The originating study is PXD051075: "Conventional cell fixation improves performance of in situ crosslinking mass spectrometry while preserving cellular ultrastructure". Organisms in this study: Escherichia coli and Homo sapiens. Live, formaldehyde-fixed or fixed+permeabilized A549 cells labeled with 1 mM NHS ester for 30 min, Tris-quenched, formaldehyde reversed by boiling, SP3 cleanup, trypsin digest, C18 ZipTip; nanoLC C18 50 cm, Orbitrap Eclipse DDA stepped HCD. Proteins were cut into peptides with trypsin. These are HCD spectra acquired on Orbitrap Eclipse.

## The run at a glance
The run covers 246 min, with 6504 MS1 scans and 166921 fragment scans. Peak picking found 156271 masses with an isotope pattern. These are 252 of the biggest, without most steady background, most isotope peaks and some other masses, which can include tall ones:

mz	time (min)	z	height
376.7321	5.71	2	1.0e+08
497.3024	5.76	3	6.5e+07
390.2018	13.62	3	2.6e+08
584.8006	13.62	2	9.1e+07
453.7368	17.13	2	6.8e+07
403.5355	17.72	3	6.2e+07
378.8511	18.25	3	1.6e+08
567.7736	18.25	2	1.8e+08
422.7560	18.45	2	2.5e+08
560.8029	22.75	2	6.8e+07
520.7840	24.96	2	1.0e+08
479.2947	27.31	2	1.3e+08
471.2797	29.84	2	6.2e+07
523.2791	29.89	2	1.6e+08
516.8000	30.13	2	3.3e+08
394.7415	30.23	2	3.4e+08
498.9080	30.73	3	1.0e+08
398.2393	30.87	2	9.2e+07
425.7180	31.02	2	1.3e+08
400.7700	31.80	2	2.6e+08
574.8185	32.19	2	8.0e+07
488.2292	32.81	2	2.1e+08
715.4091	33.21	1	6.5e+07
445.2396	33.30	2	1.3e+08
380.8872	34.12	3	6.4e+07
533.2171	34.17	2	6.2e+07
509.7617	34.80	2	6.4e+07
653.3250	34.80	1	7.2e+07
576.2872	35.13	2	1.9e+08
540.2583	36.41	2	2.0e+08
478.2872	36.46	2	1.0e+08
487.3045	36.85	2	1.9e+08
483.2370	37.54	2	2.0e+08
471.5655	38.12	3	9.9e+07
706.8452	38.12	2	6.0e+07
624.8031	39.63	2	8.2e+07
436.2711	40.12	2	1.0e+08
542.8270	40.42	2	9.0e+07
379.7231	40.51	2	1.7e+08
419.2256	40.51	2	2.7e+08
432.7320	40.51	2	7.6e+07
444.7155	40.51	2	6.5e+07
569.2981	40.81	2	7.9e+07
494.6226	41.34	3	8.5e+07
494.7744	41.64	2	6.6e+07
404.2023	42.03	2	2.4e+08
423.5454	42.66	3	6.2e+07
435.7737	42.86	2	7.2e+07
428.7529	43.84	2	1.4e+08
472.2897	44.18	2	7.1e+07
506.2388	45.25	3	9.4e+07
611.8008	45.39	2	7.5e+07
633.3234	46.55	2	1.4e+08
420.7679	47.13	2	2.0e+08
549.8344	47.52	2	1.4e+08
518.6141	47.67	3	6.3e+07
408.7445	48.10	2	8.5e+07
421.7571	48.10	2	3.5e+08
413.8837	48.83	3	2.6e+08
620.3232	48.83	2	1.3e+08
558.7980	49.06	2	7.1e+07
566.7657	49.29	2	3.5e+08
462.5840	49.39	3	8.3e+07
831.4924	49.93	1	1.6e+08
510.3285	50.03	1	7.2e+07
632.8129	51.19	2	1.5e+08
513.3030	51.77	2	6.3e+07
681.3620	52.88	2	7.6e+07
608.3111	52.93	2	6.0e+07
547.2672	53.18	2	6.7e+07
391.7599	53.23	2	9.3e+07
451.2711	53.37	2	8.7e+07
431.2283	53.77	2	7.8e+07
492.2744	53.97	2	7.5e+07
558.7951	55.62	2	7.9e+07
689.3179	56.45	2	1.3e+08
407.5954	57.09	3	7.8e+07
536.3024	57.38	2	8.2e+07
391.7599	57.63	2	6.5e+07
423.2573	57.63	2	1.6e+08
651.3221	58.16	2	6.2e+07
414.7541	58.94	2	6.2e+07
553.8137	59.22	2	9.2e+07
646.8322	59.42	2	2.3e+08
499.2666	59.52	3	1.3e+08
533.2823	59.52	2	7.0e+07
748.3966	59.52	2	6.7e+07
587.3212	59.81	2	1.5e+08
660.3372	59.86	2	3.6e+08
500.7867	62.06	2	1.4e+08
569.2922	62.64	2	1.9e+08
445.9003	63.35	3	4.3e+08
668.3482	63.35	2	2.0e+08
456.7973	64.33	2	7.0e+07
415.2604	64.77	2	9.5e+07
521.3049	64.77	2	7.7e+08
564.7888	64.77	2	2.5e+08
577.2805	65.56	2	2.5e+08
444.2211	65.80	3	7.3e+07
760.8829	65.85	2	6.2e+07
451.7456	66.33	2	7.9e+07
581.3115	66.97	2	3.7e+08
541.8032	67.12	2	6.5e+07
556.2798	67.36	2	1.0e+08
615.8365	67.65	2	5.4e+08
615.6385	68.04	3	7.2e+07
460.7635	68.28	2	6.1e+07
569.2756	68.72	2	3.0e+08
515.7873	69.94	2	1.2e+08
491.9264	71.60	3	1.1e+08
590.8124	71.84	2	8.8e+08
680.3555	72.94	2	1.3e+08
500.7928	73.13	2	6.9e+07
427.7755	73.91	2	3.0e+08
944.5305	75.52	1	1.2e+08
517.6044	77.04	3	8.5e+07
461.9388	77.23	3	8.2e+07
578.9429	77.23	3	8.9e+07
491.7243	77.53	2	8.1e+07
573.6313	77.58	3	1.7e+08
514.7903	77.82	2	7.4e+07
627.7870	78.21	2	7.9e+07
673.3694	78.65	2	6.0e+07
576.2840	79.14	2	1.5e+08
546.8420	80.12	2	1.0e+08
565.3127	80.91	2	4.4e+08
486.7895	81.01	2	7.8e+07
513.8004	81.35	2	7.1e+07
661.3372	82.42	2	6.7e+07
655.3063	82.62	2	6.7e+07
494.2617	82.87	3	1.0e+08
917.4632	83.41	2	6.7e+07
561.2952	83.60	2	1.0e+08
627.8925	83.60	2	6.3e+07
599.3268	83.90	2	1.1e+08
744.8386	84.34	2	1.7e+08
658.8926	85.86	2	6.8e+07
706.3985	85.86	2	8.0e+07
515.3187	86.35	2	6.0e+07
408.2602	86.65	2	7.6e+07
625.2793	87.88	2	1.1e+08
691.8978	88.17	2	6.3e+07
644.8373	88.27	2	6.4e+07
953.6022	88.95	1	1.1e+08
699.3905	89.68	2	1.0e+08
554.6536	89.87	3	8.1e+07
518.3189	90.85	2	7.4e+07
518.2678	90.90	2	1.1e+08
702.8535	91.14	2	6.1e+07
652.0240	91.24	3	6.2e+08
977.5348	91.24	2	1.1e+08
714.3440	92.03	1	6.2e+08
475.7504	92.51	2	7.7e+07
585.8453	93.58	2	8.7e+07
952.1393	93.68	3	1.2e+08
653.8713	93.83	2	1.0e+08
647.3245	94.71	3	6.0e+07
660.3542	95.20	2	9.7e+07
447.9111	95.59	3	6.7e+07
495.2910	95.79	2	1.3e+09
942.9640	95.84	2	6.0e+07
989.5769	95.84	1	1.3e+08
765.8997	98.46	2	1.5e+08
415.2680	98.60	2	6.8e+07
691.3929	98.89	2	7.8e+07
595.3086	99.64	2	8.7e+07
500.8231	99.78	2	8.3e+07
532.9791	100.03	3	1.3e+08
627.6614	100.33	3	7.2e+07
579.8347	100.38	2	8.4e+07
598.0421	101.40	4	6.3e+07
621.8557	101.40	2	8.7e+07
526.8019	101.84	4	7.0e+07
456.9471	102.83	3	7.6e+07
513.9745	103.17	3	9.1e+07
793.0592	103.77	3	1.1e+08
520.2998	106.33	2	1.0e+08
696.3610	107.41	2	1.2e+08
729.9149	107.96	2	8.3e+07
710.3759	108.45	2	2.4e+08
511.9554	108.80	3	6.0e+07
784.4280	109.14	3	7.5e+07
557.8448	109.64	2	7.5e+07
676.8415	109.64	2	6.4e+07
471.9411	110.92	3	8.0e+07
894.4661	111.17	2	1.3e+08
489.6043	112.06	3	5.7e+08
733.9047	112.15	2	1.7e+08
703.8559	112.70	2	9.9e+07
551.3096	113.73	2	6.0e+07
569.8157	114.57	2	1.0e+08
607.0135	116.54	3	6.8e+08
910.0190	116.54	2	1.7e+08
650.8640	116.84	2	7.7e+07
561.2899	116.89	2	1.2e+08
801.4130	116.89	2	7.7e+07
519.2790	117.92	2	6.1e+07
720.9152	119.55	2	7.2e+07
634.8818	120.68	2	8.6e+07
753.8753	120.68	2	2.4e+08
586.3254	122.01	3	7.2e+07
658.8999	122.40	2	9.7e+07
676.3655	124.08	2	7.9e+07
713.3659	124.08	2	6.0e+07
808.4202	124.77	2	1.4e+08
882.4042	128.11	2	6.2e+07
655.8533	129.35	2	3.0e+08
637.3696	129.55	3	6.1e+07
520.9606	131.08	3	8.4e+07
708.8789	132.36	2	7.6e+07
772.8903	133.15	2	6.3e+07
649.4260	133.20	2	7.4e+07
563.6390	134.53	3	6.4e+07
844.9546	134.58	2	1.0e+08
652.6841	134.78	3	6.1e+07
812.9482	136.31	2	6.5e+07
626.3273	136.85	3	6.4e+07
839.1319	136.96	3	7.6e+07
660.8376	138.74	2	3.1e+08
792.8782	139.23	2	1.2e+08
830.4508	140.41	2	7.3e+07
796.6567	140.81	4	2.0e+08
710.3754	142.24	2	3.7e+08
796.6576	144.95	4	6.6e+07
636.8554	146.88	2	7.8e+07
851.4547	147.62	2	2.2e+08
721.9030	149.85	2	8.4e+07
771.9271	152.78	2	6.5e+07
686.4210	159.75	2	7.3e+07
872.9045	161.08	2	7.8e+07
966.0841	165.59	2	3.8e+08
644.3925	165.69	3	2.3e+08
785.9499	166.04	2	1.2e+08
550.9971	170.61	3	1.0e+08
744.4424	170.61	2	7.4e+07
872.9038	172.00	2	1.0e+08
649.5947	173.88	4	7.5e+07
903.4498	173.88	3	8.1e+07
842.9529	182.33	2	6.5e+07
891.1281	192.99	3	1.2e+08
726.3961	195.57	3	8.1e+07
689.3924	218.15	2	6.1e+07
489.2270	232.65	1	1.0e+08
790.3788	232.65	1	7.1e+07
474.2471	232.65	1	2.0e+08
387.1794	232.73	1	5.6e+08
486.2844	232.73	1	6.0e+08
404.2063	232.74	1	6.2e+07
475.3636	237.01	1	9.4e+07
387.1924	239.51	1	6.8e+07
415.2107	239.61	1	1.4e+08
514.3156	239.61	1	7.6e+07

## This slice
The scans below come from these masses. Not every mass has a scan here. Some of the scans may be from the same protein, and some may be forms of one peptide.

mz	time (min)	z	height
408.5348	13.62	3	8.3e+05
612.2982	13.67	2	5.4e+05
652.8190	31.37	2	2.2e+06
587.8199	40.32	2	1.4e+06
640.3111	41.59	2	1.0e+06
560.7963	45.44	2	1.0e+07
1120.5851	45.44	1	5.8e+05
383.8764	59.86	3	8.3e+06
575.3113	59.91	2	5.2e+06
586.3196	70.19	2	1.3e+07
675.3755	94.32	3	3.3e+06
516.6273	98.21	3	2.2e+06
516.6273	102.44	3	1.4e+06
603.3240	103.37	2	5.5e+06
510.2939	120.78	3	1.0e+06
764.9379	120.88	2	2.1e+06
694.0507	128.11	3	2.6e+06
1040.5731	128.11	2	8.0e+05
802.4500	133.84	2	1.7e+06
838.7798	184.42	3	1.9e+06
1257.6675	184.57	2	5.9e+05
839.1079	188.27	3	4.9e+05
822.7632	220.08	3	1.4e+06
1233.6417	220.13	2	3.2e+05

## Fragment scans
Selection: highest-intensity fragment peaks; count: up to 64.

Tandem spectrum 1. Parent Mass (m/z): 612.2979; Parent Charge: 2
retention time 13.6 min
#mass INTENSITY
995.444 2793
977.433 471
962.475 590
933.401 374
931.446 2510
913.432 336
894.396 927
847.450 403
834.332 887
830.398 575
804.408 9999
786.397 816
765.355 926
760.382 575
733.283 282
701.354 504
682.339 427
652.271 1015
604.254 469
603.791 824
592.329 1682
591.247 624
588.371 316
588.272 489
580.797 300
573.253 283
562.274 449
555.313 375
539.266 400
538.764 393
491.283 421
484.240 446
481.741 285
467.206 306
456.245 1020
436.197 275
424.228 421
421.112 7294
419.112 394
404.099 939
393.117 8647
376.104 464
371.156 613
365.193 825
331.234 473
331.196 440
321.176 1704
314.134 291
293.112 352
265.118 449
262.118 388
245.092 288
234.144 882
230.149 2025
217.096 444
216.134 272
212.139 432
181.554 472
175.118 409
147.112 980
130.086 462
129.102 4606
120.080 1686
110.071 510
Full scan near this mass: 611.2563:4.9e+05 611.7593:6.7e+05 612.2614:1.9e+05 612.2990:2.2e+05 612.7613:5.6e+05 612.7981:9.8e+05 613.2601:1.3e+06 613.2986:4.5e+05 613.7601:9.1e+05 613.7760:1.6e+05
Top hit: FNDGSDEKK[Propionyl]K
Conf.: long shot, 35%
Peaks accounted for: 147.11 y1, 331.23 y2, 588.37 y4, 847.45 y7, 424.23 y7^2+, 962.48 y8, 481.74 y8^2+, 538.76 y9^2+, 262.12 b2, 129.10 y1-18, 130.09 y1-17, 245.09 b2-17, 120.08 F immonium, 539.27 y9^2+ iso1

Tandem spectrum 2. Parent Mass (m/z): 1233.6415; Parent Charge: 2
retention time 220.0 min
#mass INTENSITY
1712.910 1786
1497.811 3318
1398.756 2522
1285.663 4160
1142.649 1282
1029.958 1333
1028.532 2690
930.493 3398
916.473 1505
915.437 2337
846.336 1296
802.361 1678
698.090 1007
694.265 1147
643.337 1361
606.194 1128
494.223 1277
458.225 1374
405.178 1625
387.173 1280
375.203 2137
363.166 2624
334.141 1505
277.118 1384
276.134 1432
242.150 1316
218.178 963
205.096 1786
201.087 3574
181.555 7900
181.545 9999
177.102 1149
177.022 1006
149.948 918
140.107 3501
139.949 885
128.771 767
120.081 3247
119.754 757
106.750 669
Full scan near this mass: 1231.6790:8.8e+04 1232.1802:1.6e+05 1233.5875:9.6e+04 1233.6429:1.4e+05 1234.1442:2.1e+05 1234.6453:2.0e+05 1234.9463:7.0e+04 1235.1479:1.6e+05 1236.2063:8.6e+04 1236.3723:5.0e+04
Top hit: ISEQSDAK[Propionyl]LKEIVTNFLAGFEA
Conf.: toss-up, 40%
Peaks accounted for: 494.22 y5, 458.23 b4, 915.44 b8, 1028.53 b9, 1285.66 b11, 643.34 b11^2+, 1398.76 b12, 1497.81 b13, 1712.91 b15, 930.49 b16^2+, 201.09 y2-18, 405.18 y4-18, 242.15 int. LAG, 276.13 int. AGF, 334.14 int. GFE, 363.17 int. TNF, 375.20 int. NFL, 120.08 F immonium

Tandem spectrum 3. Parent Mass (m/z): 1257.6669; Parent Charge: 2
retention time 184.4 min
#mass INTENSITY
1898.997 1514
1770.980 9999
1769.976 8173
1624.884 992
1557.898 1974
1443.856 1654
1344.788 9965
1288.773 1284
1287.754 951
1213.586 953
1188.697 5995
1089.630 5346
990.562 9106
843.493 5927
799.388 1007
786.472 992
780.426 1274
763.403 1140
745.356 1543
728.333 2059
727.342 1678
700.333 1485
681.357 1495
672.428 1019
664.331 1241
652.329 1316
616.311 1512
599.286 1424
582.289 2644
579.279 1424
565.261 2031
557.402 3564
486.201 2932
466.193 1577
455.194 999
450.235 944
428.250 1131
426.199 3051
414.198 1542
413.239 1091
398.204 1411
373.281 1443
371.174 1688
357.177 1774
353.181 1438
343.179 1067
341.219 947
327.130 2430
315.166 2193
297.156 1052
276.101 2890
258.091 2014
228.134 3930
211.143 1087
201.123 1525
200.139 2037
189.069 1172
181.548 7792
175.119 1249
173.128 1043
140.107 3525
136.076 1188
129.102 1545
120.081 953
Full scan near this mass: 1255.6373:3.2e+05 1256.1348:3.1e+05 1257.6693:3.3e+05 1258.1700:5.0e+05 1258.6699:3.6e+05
Top hit: GMSLNLEPDNVGVVVFGNDK[Propionyl]LIK
Conf.: very likely, 90%
Peaks accounted for: 373.28 y3, 557.40 y4, 672.43 y5, 786.47 y6, 843.49 y7, 990.56 y8, 1089.63 y9, 1188.70 y10, 1344.79 y12, 1443.86 y13, 1557.90 y14, 1769.98 y16, 189.07 b2, 276.10 b3, 616.31 b6, 745.36 b7, 129.10 y1-18, 258.09 b3-18, 371.17 b4-18, 486.20 b5-17, 599.29 b6-17, 727.34 b7-18, 728.33 b7-17, 173.13 int. SL-28, 200.14 int. LN-28, 201.12 int. SL, 228.13 int. LN, 297.16 int. SLN-18, 315.17 int. SLN, 327.13 int. PDN, 341.22 int. LNL, 357.18 int. NLE, 413.24 int. DK[Propionyl]L, 414.20 int. NDK[Propionyl], 426.20 int. PDNV, 428.25 int. SLNL, 582.29 int. PDNVGV, 120.08 F immonium, 1770.98 y16 iso1

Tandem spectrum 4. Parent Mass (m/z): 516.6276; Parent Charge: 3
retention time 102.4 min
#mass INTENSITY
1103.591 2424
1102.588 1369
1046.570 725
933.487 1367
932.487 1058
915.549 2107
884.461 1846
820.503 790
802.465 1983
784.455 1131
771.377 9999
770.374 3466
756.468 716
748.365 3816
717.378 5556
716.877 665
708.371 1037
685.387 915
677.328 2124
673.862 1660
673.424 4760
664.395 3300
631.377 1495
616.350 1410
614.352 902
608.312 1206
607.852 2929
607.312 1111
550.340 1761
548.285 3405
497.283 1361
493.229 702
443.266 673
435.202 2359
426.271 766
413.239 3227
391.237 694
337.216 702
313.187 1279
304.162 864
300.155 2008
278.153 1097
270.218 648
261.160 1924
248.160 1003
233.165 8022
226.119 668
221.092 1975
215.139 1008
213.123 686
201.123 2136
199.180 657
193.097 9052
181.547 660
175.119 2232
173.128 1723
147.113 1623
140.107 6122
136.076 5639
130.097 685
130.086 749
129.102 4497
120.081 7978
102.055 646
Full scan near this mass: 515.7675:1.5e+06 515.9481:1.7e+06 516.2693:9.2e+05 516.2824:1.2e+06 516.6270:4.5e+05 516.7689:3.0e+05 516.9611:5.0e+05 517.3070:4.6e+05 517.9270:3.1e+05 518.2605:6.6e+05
Top hit: GYLDK[Propionyl]LEPSKITK
Conf.: very likely, 90%
Peaks accounted for: 147.11 y1, 248.16 y2, 673.42 y6, 337.22 y6^2+, 802.47 y7, 915.55 y8, 550.34 y9^2+, 607.85 y10^2+, 664.40 y11^2+, 443.27 y11^3+, 221.09 b2, 129.10 y1-18, 130.09 y1-17, 784.46 y7-18, 193.10 a2, 313.19 int. PSK, 413.24 int. LDK[Propionyl], 426.27 int. PSKI, 102.06 E immonium, 136.08 Y immonium

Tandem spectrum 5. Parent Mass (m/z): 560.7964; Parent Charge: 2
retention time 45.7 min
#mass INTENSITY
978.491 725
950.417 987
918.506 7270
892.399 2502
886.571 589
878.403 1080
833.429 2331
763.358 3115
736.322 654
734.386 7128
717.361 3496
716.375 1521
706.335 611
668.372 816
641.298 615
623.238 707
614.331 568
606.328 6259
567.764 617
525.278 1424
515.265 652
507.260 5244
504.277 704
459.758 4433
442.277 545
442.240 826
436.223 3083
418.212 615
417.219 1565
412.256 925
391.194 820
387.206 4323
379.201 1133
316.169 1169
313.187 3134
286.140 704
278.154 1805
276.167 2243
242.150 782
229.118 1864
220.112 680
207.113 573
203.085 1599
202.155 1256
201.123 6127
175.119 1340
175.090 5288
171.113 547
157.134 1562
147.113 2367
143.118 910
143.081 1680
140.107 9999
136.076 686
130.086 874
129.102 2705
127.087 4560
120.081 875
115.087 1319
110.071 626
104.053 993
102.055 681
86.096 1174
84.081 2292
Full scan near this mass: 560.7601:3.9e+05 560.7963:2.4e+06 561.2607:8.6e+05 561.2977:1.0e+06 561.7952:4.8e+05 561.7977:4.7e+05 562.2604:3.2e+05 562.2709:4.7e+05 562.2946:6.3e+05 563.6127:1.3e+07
Top hit: AMK[Propionyl]QVAGTMK
Conf.: very likely, 90%
Peaks accounted for: 147.11 y1, 278.15 y2, 379.20 y3, 436.22 y4, 507.26 y5, 606.33 y6, 734.39 y7, 918.51 y8, 459.76 y8^2+, 525.28 y9^2+, 203.09 b2, 387.21 b3, 515.27 b4, 614.33 b5, 129.10 y1-18, 130.09 y1-17, 418.21 y4-18, 716.38 y7-18, 717.36 y7-17, 175.09 a2, 143.12 int. VA-28, 171.11 int. VA, 313.19 int. K[Propionyl]Q, 316.17 int. MK[Propionyl], 412.26 int. K[Propionyl]QV, 84.08 K-17 immonium, 104.05 M immonium

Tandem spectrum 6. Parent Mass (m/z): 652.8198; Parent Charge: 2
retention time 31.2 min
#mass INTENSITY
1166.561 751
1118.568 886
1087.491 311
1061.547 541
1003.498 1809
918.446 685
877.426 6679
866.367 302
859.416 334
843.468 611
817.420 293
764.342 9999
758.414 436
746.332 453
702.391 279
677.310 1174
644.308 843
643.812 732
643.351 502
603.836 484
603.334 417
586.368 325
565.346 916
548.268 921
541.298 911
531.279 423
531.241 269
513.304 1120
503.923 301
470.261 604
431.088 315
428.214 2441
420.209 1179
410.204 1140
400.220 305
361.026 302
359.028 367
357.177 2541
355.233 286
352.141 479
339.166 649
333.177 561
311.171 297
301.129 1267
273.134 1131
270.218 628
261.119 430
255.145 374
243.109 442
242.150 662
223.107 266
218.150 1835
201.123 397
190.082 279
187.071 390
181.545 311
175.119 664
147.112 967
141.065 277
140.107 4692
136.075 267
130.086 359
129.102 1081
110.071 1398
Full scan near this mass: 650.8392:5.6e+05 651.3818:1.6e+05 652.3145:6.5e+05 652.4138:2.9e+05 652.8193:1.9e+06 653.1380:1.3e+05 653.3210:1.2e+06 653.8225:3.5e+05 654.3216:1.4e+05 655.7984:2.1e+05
Top hit: ADGK[Propionyl]ISEQSDAK
Conf.: very likely, 90%
Peaks accounted for: 147.11 y1, 218.15 y2, 333.18 y3, 420.21 y4, 548.27 y5, 677.31 y6, 764.34 y7, 877.43 y8, 1061.55 y9, 531.28 y9^2+, 1118.57 y10, 187.07 b2, 428.21 b4, 541.30 b5, 1087.49 b10, 129.10 y1-18, 130.09 y1-17, 201.12 y2-17, 531.24 y5-17, 746.33 y7-18, 859.42 y8-18, 410.20 b4-18, 400.22 a4, 513.30 a5, 643.81 prec-18^2+, 644.31 prec-17^2+, 242.15 int. GK[Propionyl], 355.23 int. GK[Propionyl]I, 357.18 int. DGK[Propionyl], 470.26 int. DGK[Propionyl]I

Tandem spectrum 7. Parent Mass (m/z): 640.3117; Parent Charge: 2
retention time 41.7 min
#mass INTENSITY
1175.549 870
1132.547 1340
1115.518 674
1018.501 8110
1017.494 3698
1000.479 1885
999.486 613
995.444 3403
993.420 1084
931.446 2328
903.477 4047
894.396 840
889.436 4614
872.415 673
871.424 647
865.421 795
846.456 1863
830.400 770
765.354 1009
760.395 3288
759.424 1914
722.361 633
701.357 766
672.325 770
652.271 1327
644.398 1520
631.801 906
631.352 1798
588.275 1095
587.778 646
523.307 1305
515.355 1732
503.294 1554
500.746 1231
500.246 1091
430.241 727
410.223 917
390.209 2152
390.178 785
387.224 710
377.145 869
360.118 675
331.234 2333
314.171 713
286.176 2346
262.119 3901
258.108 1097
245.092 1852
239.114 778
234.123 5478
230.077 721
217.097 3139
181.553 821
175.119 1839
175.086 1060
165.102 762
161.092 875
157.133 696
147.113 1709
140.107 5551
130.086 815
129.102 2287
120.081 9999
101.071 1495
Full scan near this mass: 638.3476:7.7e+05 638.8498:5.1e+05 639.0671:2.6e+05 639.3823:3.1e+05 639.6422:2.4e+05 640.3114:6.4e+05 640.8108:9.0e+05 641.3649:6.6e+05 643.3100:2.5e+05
Top hit: FNDGSDEK[Propionyl]K[Propionyl]K
Conf.: very likely, 90%
Peaks accounted for: 147.11 y1, 331.23 y2, 515.36 y3, 644.40 y4, 759.42 y5, 846.46 y6, 903.48 y7, 1018.50 y8, 1132.55 y9, 262.12 b2, 377.15 b3, 129.10 y1-18, 130.09 y1-17, 500.75 y8-18^2+, 245.09 b2-17, 360.12 b3-17, 234.12 a2, 631.80 prec-17^2+, 230.08 int. ND, 286.18 int. EK[Propionyl]-28, 314.17 int. EK[Propionyl], 120.08 F immonium

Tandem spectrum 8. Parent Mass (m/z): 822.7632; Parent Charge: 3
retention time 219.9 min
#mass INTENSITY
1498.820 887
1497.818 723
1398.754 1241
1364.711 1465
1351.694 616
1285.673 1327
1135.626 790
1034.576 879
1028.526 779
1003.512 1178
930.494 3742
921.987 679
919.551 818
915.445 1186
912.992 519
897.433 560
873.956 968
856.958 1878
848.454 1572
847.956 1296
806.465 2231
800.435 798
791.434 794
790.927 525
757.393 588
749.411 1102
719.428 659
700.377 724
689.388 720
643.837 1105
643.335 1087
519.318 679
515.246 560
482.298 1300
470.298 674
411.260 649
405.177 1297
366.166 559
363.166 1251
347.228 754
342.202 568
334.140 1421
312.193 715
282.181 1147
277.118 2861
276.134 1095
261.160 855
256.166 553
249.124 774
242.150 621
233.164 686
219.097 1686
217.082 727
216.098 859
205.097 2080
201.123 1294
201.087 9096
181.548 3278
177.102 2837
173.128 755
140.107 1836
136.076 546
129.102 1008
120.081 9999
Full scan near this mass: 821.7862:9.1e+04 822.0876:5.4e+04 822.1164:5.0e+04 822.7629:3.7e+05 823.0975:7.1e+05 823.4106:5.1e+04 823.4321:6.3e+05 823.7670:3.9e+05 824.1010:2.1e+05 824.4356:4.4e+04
Top hit: ISEQSDAK[Propionyl]LKEIVTNFLAGFEA
Conf.: toss-up, 40%
Peaks accounted for: 219.10 y2, 366.17 y3, 201.12 b2, 915.45 b8, 1028.53 b9, 1285.67 b11, 643.34 b11^2+, 1398.75 b12, 1497.82 b13, 749.41 b13^2+, 856.96 b15^2+, 930.49 b16^2+, 201.09 y2-18, 405.18 y4-18, 897.43 b8-18, 790.93 b14-18^2+, 847.96 b15-18^2+, 921.99 b16-17^2+, 173.13 a2, 177.10 int. GF-28, 205.10 int. GF, 216.10 int. QS, 217.08 int. SE, 233.16 int. FL-28, 242.15 int. LAG, 249.12 int. FE-28, 256.17 int. AK[Propionyl], 261.16 int. FL, 276.13 int. AGF, 277.12 int. FE, 334.14 int. GFE, 342.20 int. EIV, 363.17 int. TNF, 470.30 int. KEIV, 120.08 F immonium, 643.84 b11^2+ iso1, 791.43 b14-18^2+ iso1, 848.45 b15-18^2+ iso1, 1498.82 b13 iso1

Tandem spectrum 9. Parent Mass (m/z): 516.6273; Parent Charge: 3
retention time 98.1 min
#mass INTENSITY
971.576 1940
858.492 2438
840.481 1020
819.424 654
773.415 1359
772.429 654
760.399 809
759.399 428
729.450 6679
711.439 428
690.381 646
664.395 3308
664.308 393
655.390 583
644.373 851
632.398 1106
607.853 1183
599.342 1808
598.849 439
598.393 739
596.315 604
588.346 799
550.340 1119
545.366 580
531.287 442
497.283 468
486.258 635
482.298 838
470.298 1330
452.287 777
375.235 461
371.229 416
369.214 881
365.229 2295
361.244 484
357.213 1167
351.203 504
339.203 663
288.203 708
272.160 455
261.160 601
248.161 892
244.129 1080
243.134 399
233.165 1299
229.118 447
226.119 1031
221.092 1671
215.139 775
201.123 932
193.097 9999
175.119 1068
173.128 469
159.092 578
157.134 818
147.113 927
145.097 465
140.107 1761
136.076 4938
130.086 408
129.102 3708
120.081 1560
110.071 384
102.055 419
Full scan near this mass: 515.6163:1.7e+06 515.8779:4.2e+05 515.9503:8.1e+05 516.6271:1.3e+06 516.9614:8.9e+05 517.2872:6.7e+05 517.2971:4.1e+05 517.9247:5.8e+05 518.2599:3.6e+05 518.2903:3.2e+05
Same precursor as scan 4, but 4 min earlier. A modification may sit on another residue here, which would move the fragments between the two sites. Recurring here: scan 4's b2, y1, y2, y9^2+, y10^2+ and y11^2+.
Top hit: GYLDKLEPSK[Propionyl]ITK
Conf.: very likely, 90%
Peaks accounted for: 147.11 y1, 248.16 y2, 361.24 y3, 545.37 y4, 632.40 y5, 729.45 y6, 365.23 y6^2+, 858.49 y7, 971.58 y8, 550.34 y9^2+, 607.85 y10^2+, 664.40 y11^2+, 221.09 b2, 690.38 b6, 819.42 b7, 129.10 y1-18, 130.09 y1-17, 711.44 y6-18, 840.48 y7-18, 598.85 y10-18^2+, 599.34 y10-17^2+, 655.39 y11-18^2+, 193.10 a2, 201.12 int. LD-28, 215.14 int. IT, 229.12 int. LD, 243.13 int. LE, 244.13 int. DK, 272.16 int. SK[Propionyl], 351.20 int. PSK[Propionyl]-18, 357.21 int. LDK, 369.21 int. PSK[Propionyl], 371.23 int. KLE, 470.30 int. LDKL, 482.30 int. PSK[Propionyl]I, 486.26 int. DKLE, 102.06 E immonium, 136.08 Y immonium

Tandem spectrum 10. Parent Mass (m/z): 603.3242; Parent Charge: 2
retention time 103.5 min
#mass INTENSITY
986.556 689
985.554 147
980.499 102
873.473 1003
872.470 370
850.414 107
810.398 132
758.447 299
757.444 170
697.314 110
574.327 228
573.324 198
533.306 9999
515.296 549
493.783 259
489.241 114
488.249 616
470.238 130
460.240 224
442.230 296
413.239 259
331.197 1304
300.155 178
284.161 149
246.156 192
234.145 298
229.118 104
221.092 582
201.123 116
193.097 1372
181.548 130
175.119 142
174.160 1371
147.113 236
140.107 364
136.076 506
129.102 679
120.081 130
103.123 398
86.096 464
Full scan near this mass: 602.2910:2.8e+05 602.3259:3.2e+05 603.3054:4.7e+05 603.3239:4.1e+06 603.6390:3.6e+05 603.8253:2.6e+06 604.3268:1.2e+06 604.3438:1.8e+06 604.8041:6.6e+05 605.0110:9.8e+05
Compared with scan 4, the neutral mass is about 342.23 Da lighter. Shared peaks include that scan's b2 and y1. Shifted by that mass: scan 4's y6 to 331.20 (y3 here), y7 to 460.24 (y4 here), y8 to 573.32 (y5 here).
Top hit: GYLDK[Propionyl]LEPSK
Conf.: very likely, 90%
Peaks accounted for: 147.11 y1, 234.15 y2, 331.20 y3, 460.24 y4, 573.32 y5, 757.44 y6, 872.47 y7, 985.55 y8, 221.09 b2, 129.10 y1-18, 442.23 y4-18, 193.10 a2, 413.24 int. LDK[Propionyl], 86.10 L/I immonium, 136.08 Y immonium

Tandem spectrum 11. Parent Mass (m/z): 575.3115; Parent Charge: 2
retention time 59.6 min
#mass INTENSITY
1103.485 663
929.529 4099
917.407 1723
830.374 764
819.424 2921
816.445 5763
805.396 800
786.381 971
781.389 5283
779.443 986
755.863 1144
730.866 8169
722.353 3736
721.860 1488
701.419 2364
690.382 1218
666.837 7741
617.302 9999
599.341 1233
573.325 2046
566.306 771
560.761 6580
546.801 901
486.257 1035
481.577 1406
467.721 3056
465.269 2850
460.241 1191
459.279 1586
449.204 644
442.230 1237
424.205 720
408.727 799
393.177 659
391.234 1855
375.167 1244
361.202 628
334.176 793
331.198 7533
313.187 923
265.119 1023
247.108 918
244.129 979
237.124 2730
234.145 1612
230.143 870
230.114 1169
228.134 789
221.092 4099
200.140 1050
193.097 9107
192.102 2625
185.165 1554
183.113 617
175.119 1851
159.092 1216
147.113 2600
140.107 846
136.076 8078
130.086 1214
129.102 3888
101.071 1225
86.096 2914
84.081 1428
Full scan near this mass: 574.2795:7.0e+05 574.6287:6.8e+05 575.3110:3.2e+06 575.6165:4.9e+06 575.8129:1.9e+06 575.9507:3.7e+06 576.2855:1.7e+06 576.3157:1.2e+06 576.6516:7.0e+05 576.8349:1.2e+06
Against scan 10, the neutral mass is about 56.03 Da lighter. Recurring here: that scan's b2, y1, y2, y3, y4 and y5. Shifted by that mass: scan 10's y6 to 701.42, y7 to 816.45, y8 to 929.53.
Top hit: GYLDKLEPSK
Conf.: near certain, 99%
Peaks accounted for: 147.11 y1, 234.15 y2, 331.20 y3, 460.24 y4, 573.33 y5, 701.42 y6, 816.45 y7, 408.73 y7^2+, 929.53 y8, 465.27 y8^2+, 546.80 y9^2+, 221.09 b2, 334.18 b3, 449.20 b4, 690.38 b6, 819.42 b7, 129.10 y1-18, 130.09 y1-17, 313.19 y3-18, 442.23 y4-18, 193.10 a2, 566.31 prec-18^2+, 244.13 int. DK, 486.26 int. DKLE, 84.08 K-17 immonium, 86.10 L/I immonium, 136.08 Y immonium

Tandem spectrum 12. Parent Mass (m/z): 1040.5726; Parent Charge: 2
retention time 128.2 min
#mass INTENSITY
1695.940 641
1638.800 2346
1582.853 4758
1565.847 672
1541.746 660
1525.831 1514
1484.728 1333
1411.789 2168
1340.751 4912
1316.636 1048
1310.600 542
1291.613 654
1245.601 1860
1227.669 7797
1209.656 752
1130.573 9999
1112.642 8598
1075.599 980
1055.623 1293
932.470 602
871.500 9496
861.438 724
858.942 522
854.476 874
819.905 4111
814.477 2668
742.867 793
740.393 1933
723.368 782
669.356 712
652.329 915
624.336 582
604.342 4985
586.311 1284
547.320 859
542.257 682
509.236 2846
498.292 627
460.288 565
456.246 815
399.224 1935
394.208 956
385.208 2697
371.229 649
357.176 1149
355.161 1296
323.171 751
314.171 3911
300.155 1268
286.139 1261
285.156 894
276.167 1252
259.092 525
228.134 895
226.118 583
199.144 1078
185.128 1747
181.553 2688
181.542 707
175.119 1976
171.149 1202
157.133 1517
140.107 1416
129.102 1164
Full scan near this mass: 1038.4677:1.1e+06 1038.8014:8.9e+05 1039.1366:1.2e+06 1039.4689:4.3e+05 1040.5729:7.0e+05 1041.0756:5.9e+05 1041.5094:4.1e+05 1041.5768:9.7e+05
Top hit: VVDALGNAIDGK[Propionyl]GPIGSK[Propionyl]TR
Conf.: very likely, 90%
Peaks accounted for: 175.12 y1, 276.17 y2, 460.29 y3, 547.32 y4, 604.34 y5, 814.48 y7, 871.50 y8, 1055.62 y9, 1112.64 y10, 1227.67 y11, 1340.75 y12, 1411.79 y13, 1525.83 y14, 1582.85 y15, 1695.94 y16, 199.14 b2, 314.17 b3, 385.21 b4, 498.29 b5, 669.36 b7, 740.39 b8, 1209.66 b12, 854.48 y8-17, 652.33 b7-17, 723.37 b8-17, 171.15 a2, 157.13 int. AL-28, 185.13 int. AL, 285.16 int. LGN, 286.14 int. VDA, 300.16 int. DAL, 357.18 int. DGK[Propionyl], 399.22 int. VDAL

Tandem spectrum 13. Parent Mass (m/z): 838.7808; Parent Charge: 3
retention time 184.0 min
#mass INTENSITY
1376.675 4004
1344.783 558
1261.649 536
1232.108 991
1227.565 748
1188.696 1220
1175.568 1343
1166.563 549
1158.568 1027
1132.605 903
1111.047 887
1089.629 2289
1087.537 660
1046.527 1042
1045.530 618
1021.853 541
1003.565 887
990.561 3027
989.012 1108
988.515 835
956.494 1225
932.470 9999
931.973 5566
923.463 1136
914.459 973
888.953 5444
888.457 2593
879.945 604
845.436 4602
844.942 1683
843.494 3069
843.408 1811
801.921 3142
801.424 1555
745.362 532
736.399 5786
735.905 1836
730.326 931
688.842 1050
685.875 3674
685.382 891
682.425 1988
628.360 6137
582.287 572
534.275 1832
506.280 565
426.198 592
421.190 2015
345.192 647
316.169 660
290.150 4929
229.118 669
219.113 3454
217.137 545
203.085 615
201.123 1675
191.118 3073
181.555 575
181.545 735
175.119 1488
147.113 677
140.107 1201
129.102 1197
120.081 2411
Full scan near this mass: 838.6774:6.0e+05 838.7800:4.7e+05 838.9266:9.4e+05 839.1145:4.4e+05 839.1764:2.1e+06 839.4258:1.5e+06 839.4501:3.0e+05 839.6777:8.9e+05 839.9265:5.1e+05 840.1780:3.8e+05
Top hit: GMSLNLEPDNVGVVVFGNDK[Propionyl]LIK
Conf.: long shot, 25%
Also possible: GMSLNLEPDNVGVVVFGNDKLIK[Propionyl] (long shot, 10%)
The site of the modification is ambiguous.
Peaks accounted for (best match): 147.11 y1, 843.49 y7, 990.56 y8, 1089.63 y9, 1188.70 y10, 1344.78 y12, 1227.57 b12, 129.10 y1-18, 120.08 F immonium

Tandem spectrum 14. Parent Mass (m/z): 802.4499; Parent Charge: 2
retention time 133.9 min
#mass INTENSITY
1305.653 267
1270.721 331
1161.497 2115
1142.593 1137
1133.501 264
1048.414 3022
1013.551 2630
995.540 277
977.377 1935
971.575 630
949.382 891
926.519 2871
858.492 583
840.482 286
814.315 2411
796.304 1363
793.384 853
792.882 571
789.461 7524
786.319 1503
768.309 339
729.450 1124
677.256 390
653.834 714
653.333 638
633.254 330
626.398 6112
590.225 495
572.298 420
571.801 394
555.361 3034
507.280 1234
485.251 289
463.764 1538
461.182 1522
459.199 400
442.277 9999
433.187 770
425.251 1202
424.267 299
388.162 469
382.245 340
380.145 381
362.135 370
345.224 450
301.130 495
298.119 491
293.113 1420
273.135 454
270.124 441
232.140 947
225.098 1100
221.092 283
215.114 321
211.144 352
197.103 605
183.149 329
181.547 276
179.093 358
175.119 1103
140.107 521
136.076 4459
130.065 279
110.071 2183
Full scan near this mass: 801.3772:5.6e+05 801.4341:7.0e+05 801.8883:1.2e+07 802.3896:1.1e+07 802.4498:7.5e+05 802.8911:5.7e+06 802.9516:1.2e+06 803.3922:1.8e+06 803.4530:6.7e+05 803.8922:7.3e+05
Top hit: GYLDK[Propionyl]LEPSKITK[Propionyl]
Conf.: long shot, 35%
Also possible: GYLDK[Propionyl]LEPSK[Propionyl]ITK (long shot, 5%)
The site of the modification is ambiguous.
Peaks accounted for (best match): 729.45 y6, 858.49 y7, 971.58 y8, 1270.72 y10, 221.09 b2, 840.48 y7-18, 136.08 Y immonium

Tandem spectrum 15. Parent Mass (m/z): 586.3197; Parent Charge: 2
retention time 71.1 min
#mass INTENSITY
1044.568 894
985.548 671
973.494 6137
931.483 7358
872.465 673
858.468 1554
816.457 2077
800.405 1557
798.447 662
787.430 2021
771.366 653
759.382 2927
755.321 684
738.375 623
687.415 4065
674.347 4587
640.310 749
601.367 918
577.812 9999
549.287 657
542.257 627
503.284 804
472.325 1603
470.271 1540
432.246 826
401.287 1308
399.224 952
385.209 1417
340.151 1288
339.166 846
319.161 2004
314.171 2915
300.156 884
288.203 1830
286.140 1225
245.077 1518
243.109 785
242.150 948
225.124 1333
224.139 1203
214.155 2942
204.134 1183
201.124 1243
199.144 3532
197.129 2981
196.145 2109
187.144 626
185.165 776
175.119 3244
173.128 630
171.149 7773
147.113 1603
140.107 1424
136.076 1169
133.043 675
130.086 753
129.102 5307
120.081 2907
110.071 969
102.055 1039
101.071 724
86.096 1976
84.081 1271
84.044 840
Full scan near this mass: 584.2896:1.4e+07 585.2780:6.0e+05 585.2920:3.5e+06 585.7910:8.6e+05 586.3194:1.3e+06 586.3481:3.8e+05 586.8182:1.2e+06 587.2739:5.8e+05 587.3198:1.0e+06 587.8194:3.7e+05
Relative to scan 12, this peptide measures about 908.51 Da lighter. The peaks in common include that scan's b2, b3 and b4. Moved by the same mass: that scan's y9 to 147.11 (y1 here), y10 to 204.13 (y2 here), y11 to 319.16 (y3 here), y12 to 432.25 (y4 here), y13 to 503.28 (y5 here).
Top hit: VVDALGNAIDGK
Conf.: near certain, 99%
Peaks accounted for: 147.11 y1, 204.13 y2, 319.16 y3, 432.25 y4, 503.28 y5, 674.35 y7, 787.43 y8, 858.47 y9, 973.49 y10, 199.14 b2, 314.17 b3, 385.21 b4, 129.10 y1-18, 130.09 y1-17, 171.15 a2, 577.81 prec-17^2+, 243.11 int. GNA, 286.14 int. VDA, 300.16 int. DAL, 399.22 int. VDAL, 84.08 K-17 immonium, 86.10 L/I immonium
Looks chimeric with: QLDETNALLR (2+), giving 175.12 y1, 242.15 b2, 288.20 y2, 401.29 y3, 472.33 y4, 687.42 y6, 816.46 y7, 931.48 y8, 1044.57 y9

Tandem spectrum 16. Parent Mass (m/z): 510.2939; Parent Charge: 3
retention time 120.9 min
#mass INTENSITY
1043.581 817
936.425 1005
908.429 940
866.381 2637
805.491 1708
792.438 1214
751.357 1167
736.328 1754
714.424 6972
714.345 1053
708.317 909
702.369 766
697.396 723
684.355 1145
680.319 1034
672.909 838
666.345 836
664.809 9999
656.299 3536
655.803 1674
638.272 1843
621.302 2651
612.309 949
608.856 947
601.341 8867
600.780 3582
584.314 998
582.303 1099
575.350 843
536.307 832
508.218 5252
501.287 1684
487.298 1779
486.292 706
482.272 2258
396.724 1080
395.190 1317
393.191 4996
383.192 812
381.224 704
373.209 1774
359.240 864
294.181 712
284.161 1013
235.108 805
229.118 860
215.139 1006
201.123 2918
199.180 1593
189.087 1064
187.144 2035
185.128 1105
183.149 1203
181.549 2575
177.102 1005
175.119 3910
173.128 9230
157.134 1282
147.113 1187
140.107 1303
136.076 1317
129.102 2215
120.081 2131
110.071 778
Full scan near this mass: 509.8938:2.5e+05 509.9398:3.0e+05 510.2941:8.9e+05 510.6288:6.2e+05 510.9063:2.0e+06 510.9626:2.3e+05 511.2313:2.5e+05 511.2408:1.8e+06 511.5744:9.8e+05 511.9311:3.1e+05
Top hit: TSIAIDTIINQK[Propionyl]R
Conf.: very likely, 90%
Peaks accounted for: 175.12 y1, 359.24 y2, 487.30 y3, 601.34 y4, 714.42 y5, 1043.58 y8, 189.09 b2, 373.21 b4, 486.29 b5, 702.37 b7, 584.31 y4-17, 697.40 y5-17, 284.16 b3-18, 684.36 b7-18

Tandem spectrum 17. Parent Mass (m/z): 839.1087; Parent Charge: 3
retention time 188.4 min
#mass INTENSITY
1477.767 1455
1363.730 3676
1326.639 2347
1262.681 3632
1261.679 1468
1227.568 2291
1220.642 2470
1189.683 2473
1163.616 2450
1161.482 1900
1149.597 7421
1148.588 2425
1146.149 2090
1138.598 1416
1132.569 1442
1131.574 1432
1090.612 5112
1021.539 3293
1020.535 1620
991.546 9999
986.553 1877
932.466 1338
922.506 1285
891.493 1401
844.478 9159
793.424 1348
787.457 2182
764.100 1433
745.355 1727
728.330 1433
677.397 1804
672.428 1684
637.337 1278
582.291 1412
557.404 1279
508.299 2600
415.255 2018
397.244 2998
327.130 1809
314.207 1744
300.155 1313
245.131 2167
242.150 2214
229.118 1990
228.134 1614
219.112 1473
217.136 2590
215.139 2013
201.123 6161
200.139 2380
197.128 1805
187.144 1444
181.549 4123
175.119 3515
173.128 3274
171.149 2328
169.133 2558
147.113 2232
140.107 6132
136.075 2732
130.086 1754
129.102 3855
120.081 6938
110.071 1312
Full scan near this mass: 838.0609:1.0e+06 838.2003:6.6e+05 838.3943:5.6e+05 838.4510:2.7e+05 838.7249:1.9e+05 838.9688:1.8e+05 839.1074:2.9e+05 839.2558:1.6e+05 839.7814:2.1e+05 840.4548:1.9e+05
Top hit: GMSLNLEPDNVGVVVFGNDK[Carbamidomethyl]LIK
Conf.: long shot, 35%
Also possible: GMSLNLEPDNVGVVVFGND[Carbamidomethyl]KLIK (long shot, 5%)
The site of the modification is ambiguous.
Peaks accounted for (best match): 147.11 y1, 187.14 y3^2+, 787.46 y6, 844.48 y7, 991.55 y8, 1090.61 y9, 1189.68 y10, 745.36 b7, 1227.57 b12, 1326.64 b13, 129.10 y1-18, 130.09 y1-17, 1220.64 y22-18^2+, 728.33 b7-17, 327.13 int. PDN, 120.08 F immonium

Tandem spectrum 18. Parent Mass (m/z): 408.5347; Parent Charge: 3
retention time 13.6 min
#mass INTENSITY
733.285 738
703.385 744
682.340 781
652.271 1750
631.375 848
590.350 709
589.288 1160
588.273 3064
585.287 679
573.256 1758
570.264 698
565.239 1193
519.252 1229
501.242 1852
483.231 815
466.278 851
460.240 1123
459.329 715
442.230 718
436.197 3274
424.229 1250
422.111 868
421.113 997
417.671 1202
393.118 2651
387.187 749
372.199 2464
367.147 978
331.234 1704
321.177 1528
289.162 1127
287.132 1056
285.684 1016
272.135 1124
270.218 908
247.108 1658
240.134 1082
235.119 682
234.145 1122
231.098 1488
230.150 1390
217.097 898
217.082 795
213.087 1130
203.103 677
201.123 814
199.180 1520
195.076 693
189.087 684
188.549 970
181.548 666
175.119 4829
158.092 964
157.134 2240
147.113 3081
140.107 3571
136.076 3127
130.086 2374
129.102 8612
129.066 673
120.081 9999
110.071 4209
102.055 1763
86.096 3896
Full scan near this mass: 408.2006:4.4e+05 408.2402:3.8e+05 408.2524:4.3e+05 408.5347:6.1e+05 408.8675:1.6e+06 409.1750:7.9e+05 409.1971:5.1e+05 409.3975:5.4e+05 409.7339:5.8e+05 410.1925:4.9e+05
Relative to scan 7, the neutral mass is about 56.03 Da lighter. Recurring here: scan 7's y1 and y2. Shifted by that mass: scan 7's y3 to 459.33.
Top hit: FNDGSDEKK[Propionyl]K
Conf.: likely, 70%
Peaks accounted for: 147.11 y1, 331.23 y2, 459.33 y3, 424.23 y7^2+, 129.10 y1-18, 130.09 y1-17, 285.68 y4-18^2+, 102.06 E immonium, 120.08 F immonium

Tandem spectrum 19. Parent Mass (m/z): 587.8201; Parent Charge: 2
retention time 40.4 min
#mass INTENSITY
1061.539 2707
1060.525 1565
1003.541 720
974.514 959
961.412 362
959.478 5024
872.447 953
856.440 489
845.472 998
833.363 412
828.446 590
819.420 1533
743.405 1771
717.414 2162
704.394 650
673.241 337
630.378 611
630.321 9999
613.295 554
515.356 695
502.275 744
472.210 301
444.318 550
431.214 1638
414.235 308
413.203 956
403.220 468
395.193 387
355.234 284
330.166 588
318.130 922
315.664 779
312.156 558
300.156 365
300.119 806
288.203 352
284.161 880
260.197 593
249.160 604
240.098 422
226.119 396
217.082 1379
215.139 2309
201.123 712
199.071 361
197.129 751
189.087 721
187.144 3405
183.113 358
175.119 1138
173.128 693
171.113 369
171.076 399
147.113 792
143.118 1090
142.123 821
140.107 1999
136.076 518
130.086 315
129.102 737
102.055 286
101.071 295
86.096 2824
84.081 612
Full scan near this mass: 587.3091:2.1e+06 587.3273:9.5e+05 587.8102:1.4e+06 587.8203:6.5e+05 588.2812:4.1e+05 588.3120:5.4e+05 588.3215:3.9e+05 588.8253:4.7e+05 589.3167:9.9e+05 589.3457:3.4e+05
Top hit: ISEQSDAK[Propionyl]LK
Conf.: very likely, 90%
Peaks accounted for: 147.11 y1, 260.20 y2, 444.32 y3, 515.36 y4, 630.38 y5, 717.41 y6, 845.47 y7, 974.51 y8, 1061.54 y9, 201.12 b2, 330.17 b3, 129.10 y1-18, 130.09 y1-17, 828.45 y7-17, 414.24 y7-18^2+, 183.11 b2-18, 312.16 b3-18, 173.13 a2, 84.08 K-17 immonium, 86.10 L/I immonium, 101.07 Q immonium, 102.06 E immonium

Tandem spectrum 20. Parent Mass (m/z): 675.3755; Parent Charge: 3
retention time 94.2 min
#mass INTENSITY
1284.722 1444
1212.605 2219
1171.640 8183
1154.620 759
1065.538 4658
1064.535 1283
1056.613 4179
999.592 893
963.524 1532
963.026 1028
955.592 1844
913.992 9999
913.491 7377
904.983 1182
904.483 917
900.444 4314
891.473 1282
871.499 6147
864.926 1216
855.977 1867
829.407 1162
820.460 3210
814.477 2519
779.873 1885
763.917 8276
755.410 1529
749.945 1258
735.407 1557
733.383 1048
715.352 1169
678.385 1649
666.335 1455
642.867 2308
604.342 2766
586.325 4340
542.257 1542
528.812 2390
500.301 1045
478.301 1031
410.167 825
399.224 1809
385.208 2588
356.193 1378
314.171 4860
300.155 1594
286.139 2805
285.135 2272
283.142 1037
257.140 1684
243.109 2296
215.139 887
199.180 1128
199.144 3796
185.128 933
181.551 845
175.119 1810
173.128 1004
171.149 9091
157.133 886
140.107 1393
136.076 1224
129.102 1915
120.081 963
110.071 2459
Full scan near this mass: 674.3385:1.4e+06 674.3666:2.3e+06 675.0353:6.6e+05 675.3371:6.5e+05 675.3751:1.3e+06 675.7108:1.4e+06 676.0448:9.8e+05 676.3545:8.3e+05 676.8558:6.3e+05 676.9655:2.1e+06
Compared with scan 12, the neutral mass is about 56.03 Da lighter. The peaks in common include that scan's b2, b3, b4, y1, y5, y7 and y8. Moved by the same mass: scan 12's y9 to 999.59, y10 to 1056.61, y11 to 1171.64, y12 to 1284.72.
Top hit: VVDALGNAIDGKGPIGSK[Propionyl]TR
Conf.: toss-up, 55%
Peaks accounted for: 175.12 y1, 604.34 y5, 814.48 y7, 871.50 y8, 999.59 y9, 500.30 y9^2+, 1056.61 y10, 528.81 y10^2+, 1171.64 y11, 586.33 y11^2+, 1284.72 y12, 642.87 y12^2+, 678.39 y13^2+, 735.41 y14^2+, 763.92 y15^2+, 820.46 y16^2+, 855.98 y17^2+, 913.49 y18^2+, 963.03 y19^2+, 199.14 b2, 314.17 b3, 385.21 b4, 1154.62 y11-17, 755.41 y15-17^2+, 904.48 y18-18^2+, 904.98 y18-17^2+, 171.15 a2, 157.13 int. AL-28, 185.13 int. AL, 243.11 int. GNA, 286.14 int. VDA, 300.16 int. DAL, 356.19 int. ALGN, 399.22 int. VDAL, 913.99 y18^2+ iso1, 963.52 y19^2+ iso1

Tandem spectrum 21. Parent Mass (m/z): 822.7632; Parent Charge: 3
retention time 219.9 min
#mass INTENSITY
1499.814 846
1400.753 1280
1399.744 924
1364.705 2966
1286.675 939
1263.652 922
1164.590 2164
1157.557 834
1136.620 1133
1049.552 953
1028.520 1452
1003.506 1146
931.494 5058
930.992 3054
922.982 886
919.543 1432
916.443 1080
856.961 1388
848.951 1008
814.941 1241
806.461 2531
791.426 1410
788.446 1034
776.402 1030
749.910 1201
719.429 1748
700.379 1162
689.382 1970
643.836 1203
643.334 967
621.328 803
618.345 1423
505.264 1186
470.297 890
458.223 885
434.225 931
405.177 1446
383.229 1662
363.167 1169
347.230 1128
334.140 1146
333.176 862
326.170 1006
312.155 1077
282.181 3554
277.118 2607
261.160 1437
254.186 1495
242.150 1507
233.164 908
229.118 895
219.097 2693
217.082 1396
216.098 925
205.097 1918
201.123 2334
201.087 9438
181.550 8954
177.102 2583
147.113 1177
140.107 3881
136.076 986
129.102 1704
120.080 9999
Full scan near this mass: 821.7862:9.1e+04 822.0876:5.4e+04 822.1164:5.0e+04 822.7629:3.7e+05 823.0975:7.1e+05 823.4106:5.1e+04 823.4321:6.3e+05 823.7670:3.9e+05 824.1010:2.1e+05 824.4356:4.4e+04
Top hit: ISEQSDAK[Propionyl]LKEIVTNFLAGFEA
Conf.: long shot, 35%
Peaks accounted for: 219.10 y2, 201.12 b2, 458.22 b4, 1028.52 b9, 643.33 b11^2+, 856.96 b15^2+, 201.09 y2-18, 405.18 y4-18, 1164.59 y11-17, 312.16 b3-18, 791.43 b14-17^2+, 242.15 int. LAG, 334.14 int. GFE, 363.17 int. TNF, 470.30 int. KEIV, 120.08 F immonium, 643.84 b11^2+ iso1

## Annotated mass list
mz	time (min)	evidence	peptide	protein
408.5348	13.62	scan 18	FNDGSDEKK[Propionyl]K (uncertain)	ATP5F1A, if the peptide is right
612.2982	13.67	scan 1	FNDGSDEKK[Propionyl]K (only a guess)	ATP5F1A, if the peptide is right
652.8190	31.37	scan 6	ADGK[Propionyl]ISEQSDAK	ATP5F1A
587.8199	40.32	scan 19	ISEQSDAK[Propionyl]LK	ATP5F1A
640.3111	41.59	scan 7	FNDGSDEK[Propionyl]K[Propionyl]K	ATP5F1A
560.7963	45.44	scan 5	AMK[Propionyl]QVAGTMK	ATP5F1A
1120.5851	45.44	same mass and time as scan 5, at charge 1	AMK[Propionyl]QVAGTMK	ATP5F1A
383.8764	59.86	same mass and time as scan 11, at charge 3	GYLDKLEPSK	ATP5F1A
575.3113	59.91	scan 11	GYLDKLEPSK	ATP5F1A
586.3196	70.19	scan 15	VVDALGNAIDGK	ATP5F1A
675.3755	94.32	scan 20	VVDALGNAIDGKGPIGSK[Propionyl]TR (uncertain)	ATP5F1A, if the peptide is right
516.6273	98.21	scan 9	GYLDKLEPSK[Propionyl]ITK	ATP5F1A
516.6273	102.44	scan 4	GYLDK[Propionyl]LEPSKITK	ATP5F1A
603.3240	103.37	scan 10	GYLDK[Propionyl]LEPSK	ATP5F1A
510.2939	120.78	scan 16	TSIAIDTIINQK[Propionyl]R	ATP5F1A
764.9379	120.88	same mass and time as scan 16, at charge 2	TSIAIDTIINQK[Propionyl]R	ATP5F1A
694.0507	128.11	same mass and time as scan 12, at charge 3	VVDALGNAIDGK[Propionyl]GPIGSK[Propionyl]TR	ATP5F1A
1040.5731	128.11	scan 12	VVDALGNAIDGK[Propionyl]GPIGSK[Propionyl]TR	ATP5F1A
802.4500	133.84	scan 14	GYLDK[Propionyl]LEPSKITK[Propionyl] (only a guess)	ATP5F1A, if the peptide is right
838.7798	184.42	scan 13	GMSLNLEPDNVGVVVFGNDK[Propionyl]LIK (only a guess)	ATP5F1A, if the peptide is right
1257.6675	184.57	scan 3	GMSLNLEPDNVGVVVFGNDK[Propionyl]LIK	ATP5F1A
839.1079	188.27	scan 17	GMSLNLEPDNVGVVVFGNDK[Carbamidomethyl]LIK (only a guess)	ATP5F1A, if the peptide is right
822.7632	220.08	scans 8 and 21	ISEQSDAK[Propionyl]LKEIVTNFLAGFEA (only a guess)	ATP5F1A, if the peptide is right
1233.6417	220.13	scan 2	ISEQSDAK[Propionyl]LKEIVTNFLAGFEA (only a guess)	ATP5F1A, if the peptide is right

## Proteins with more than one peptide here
- Scans 3, 4, 5, 6, 7, 9, 10, 11, 12, 15, 16 and 19: 10 peptides of ATP synthase F(1) complex subunit alpha, mitochondrial (ATP5F1A, P25705). These scans cover residues 104-126, 150-169, 219-241, 425-434, 494-506 and 528-541 of its 553 residues. Scans 1, 2, 8, 13, 14, 17, 18, 20 and 21 may belong here too.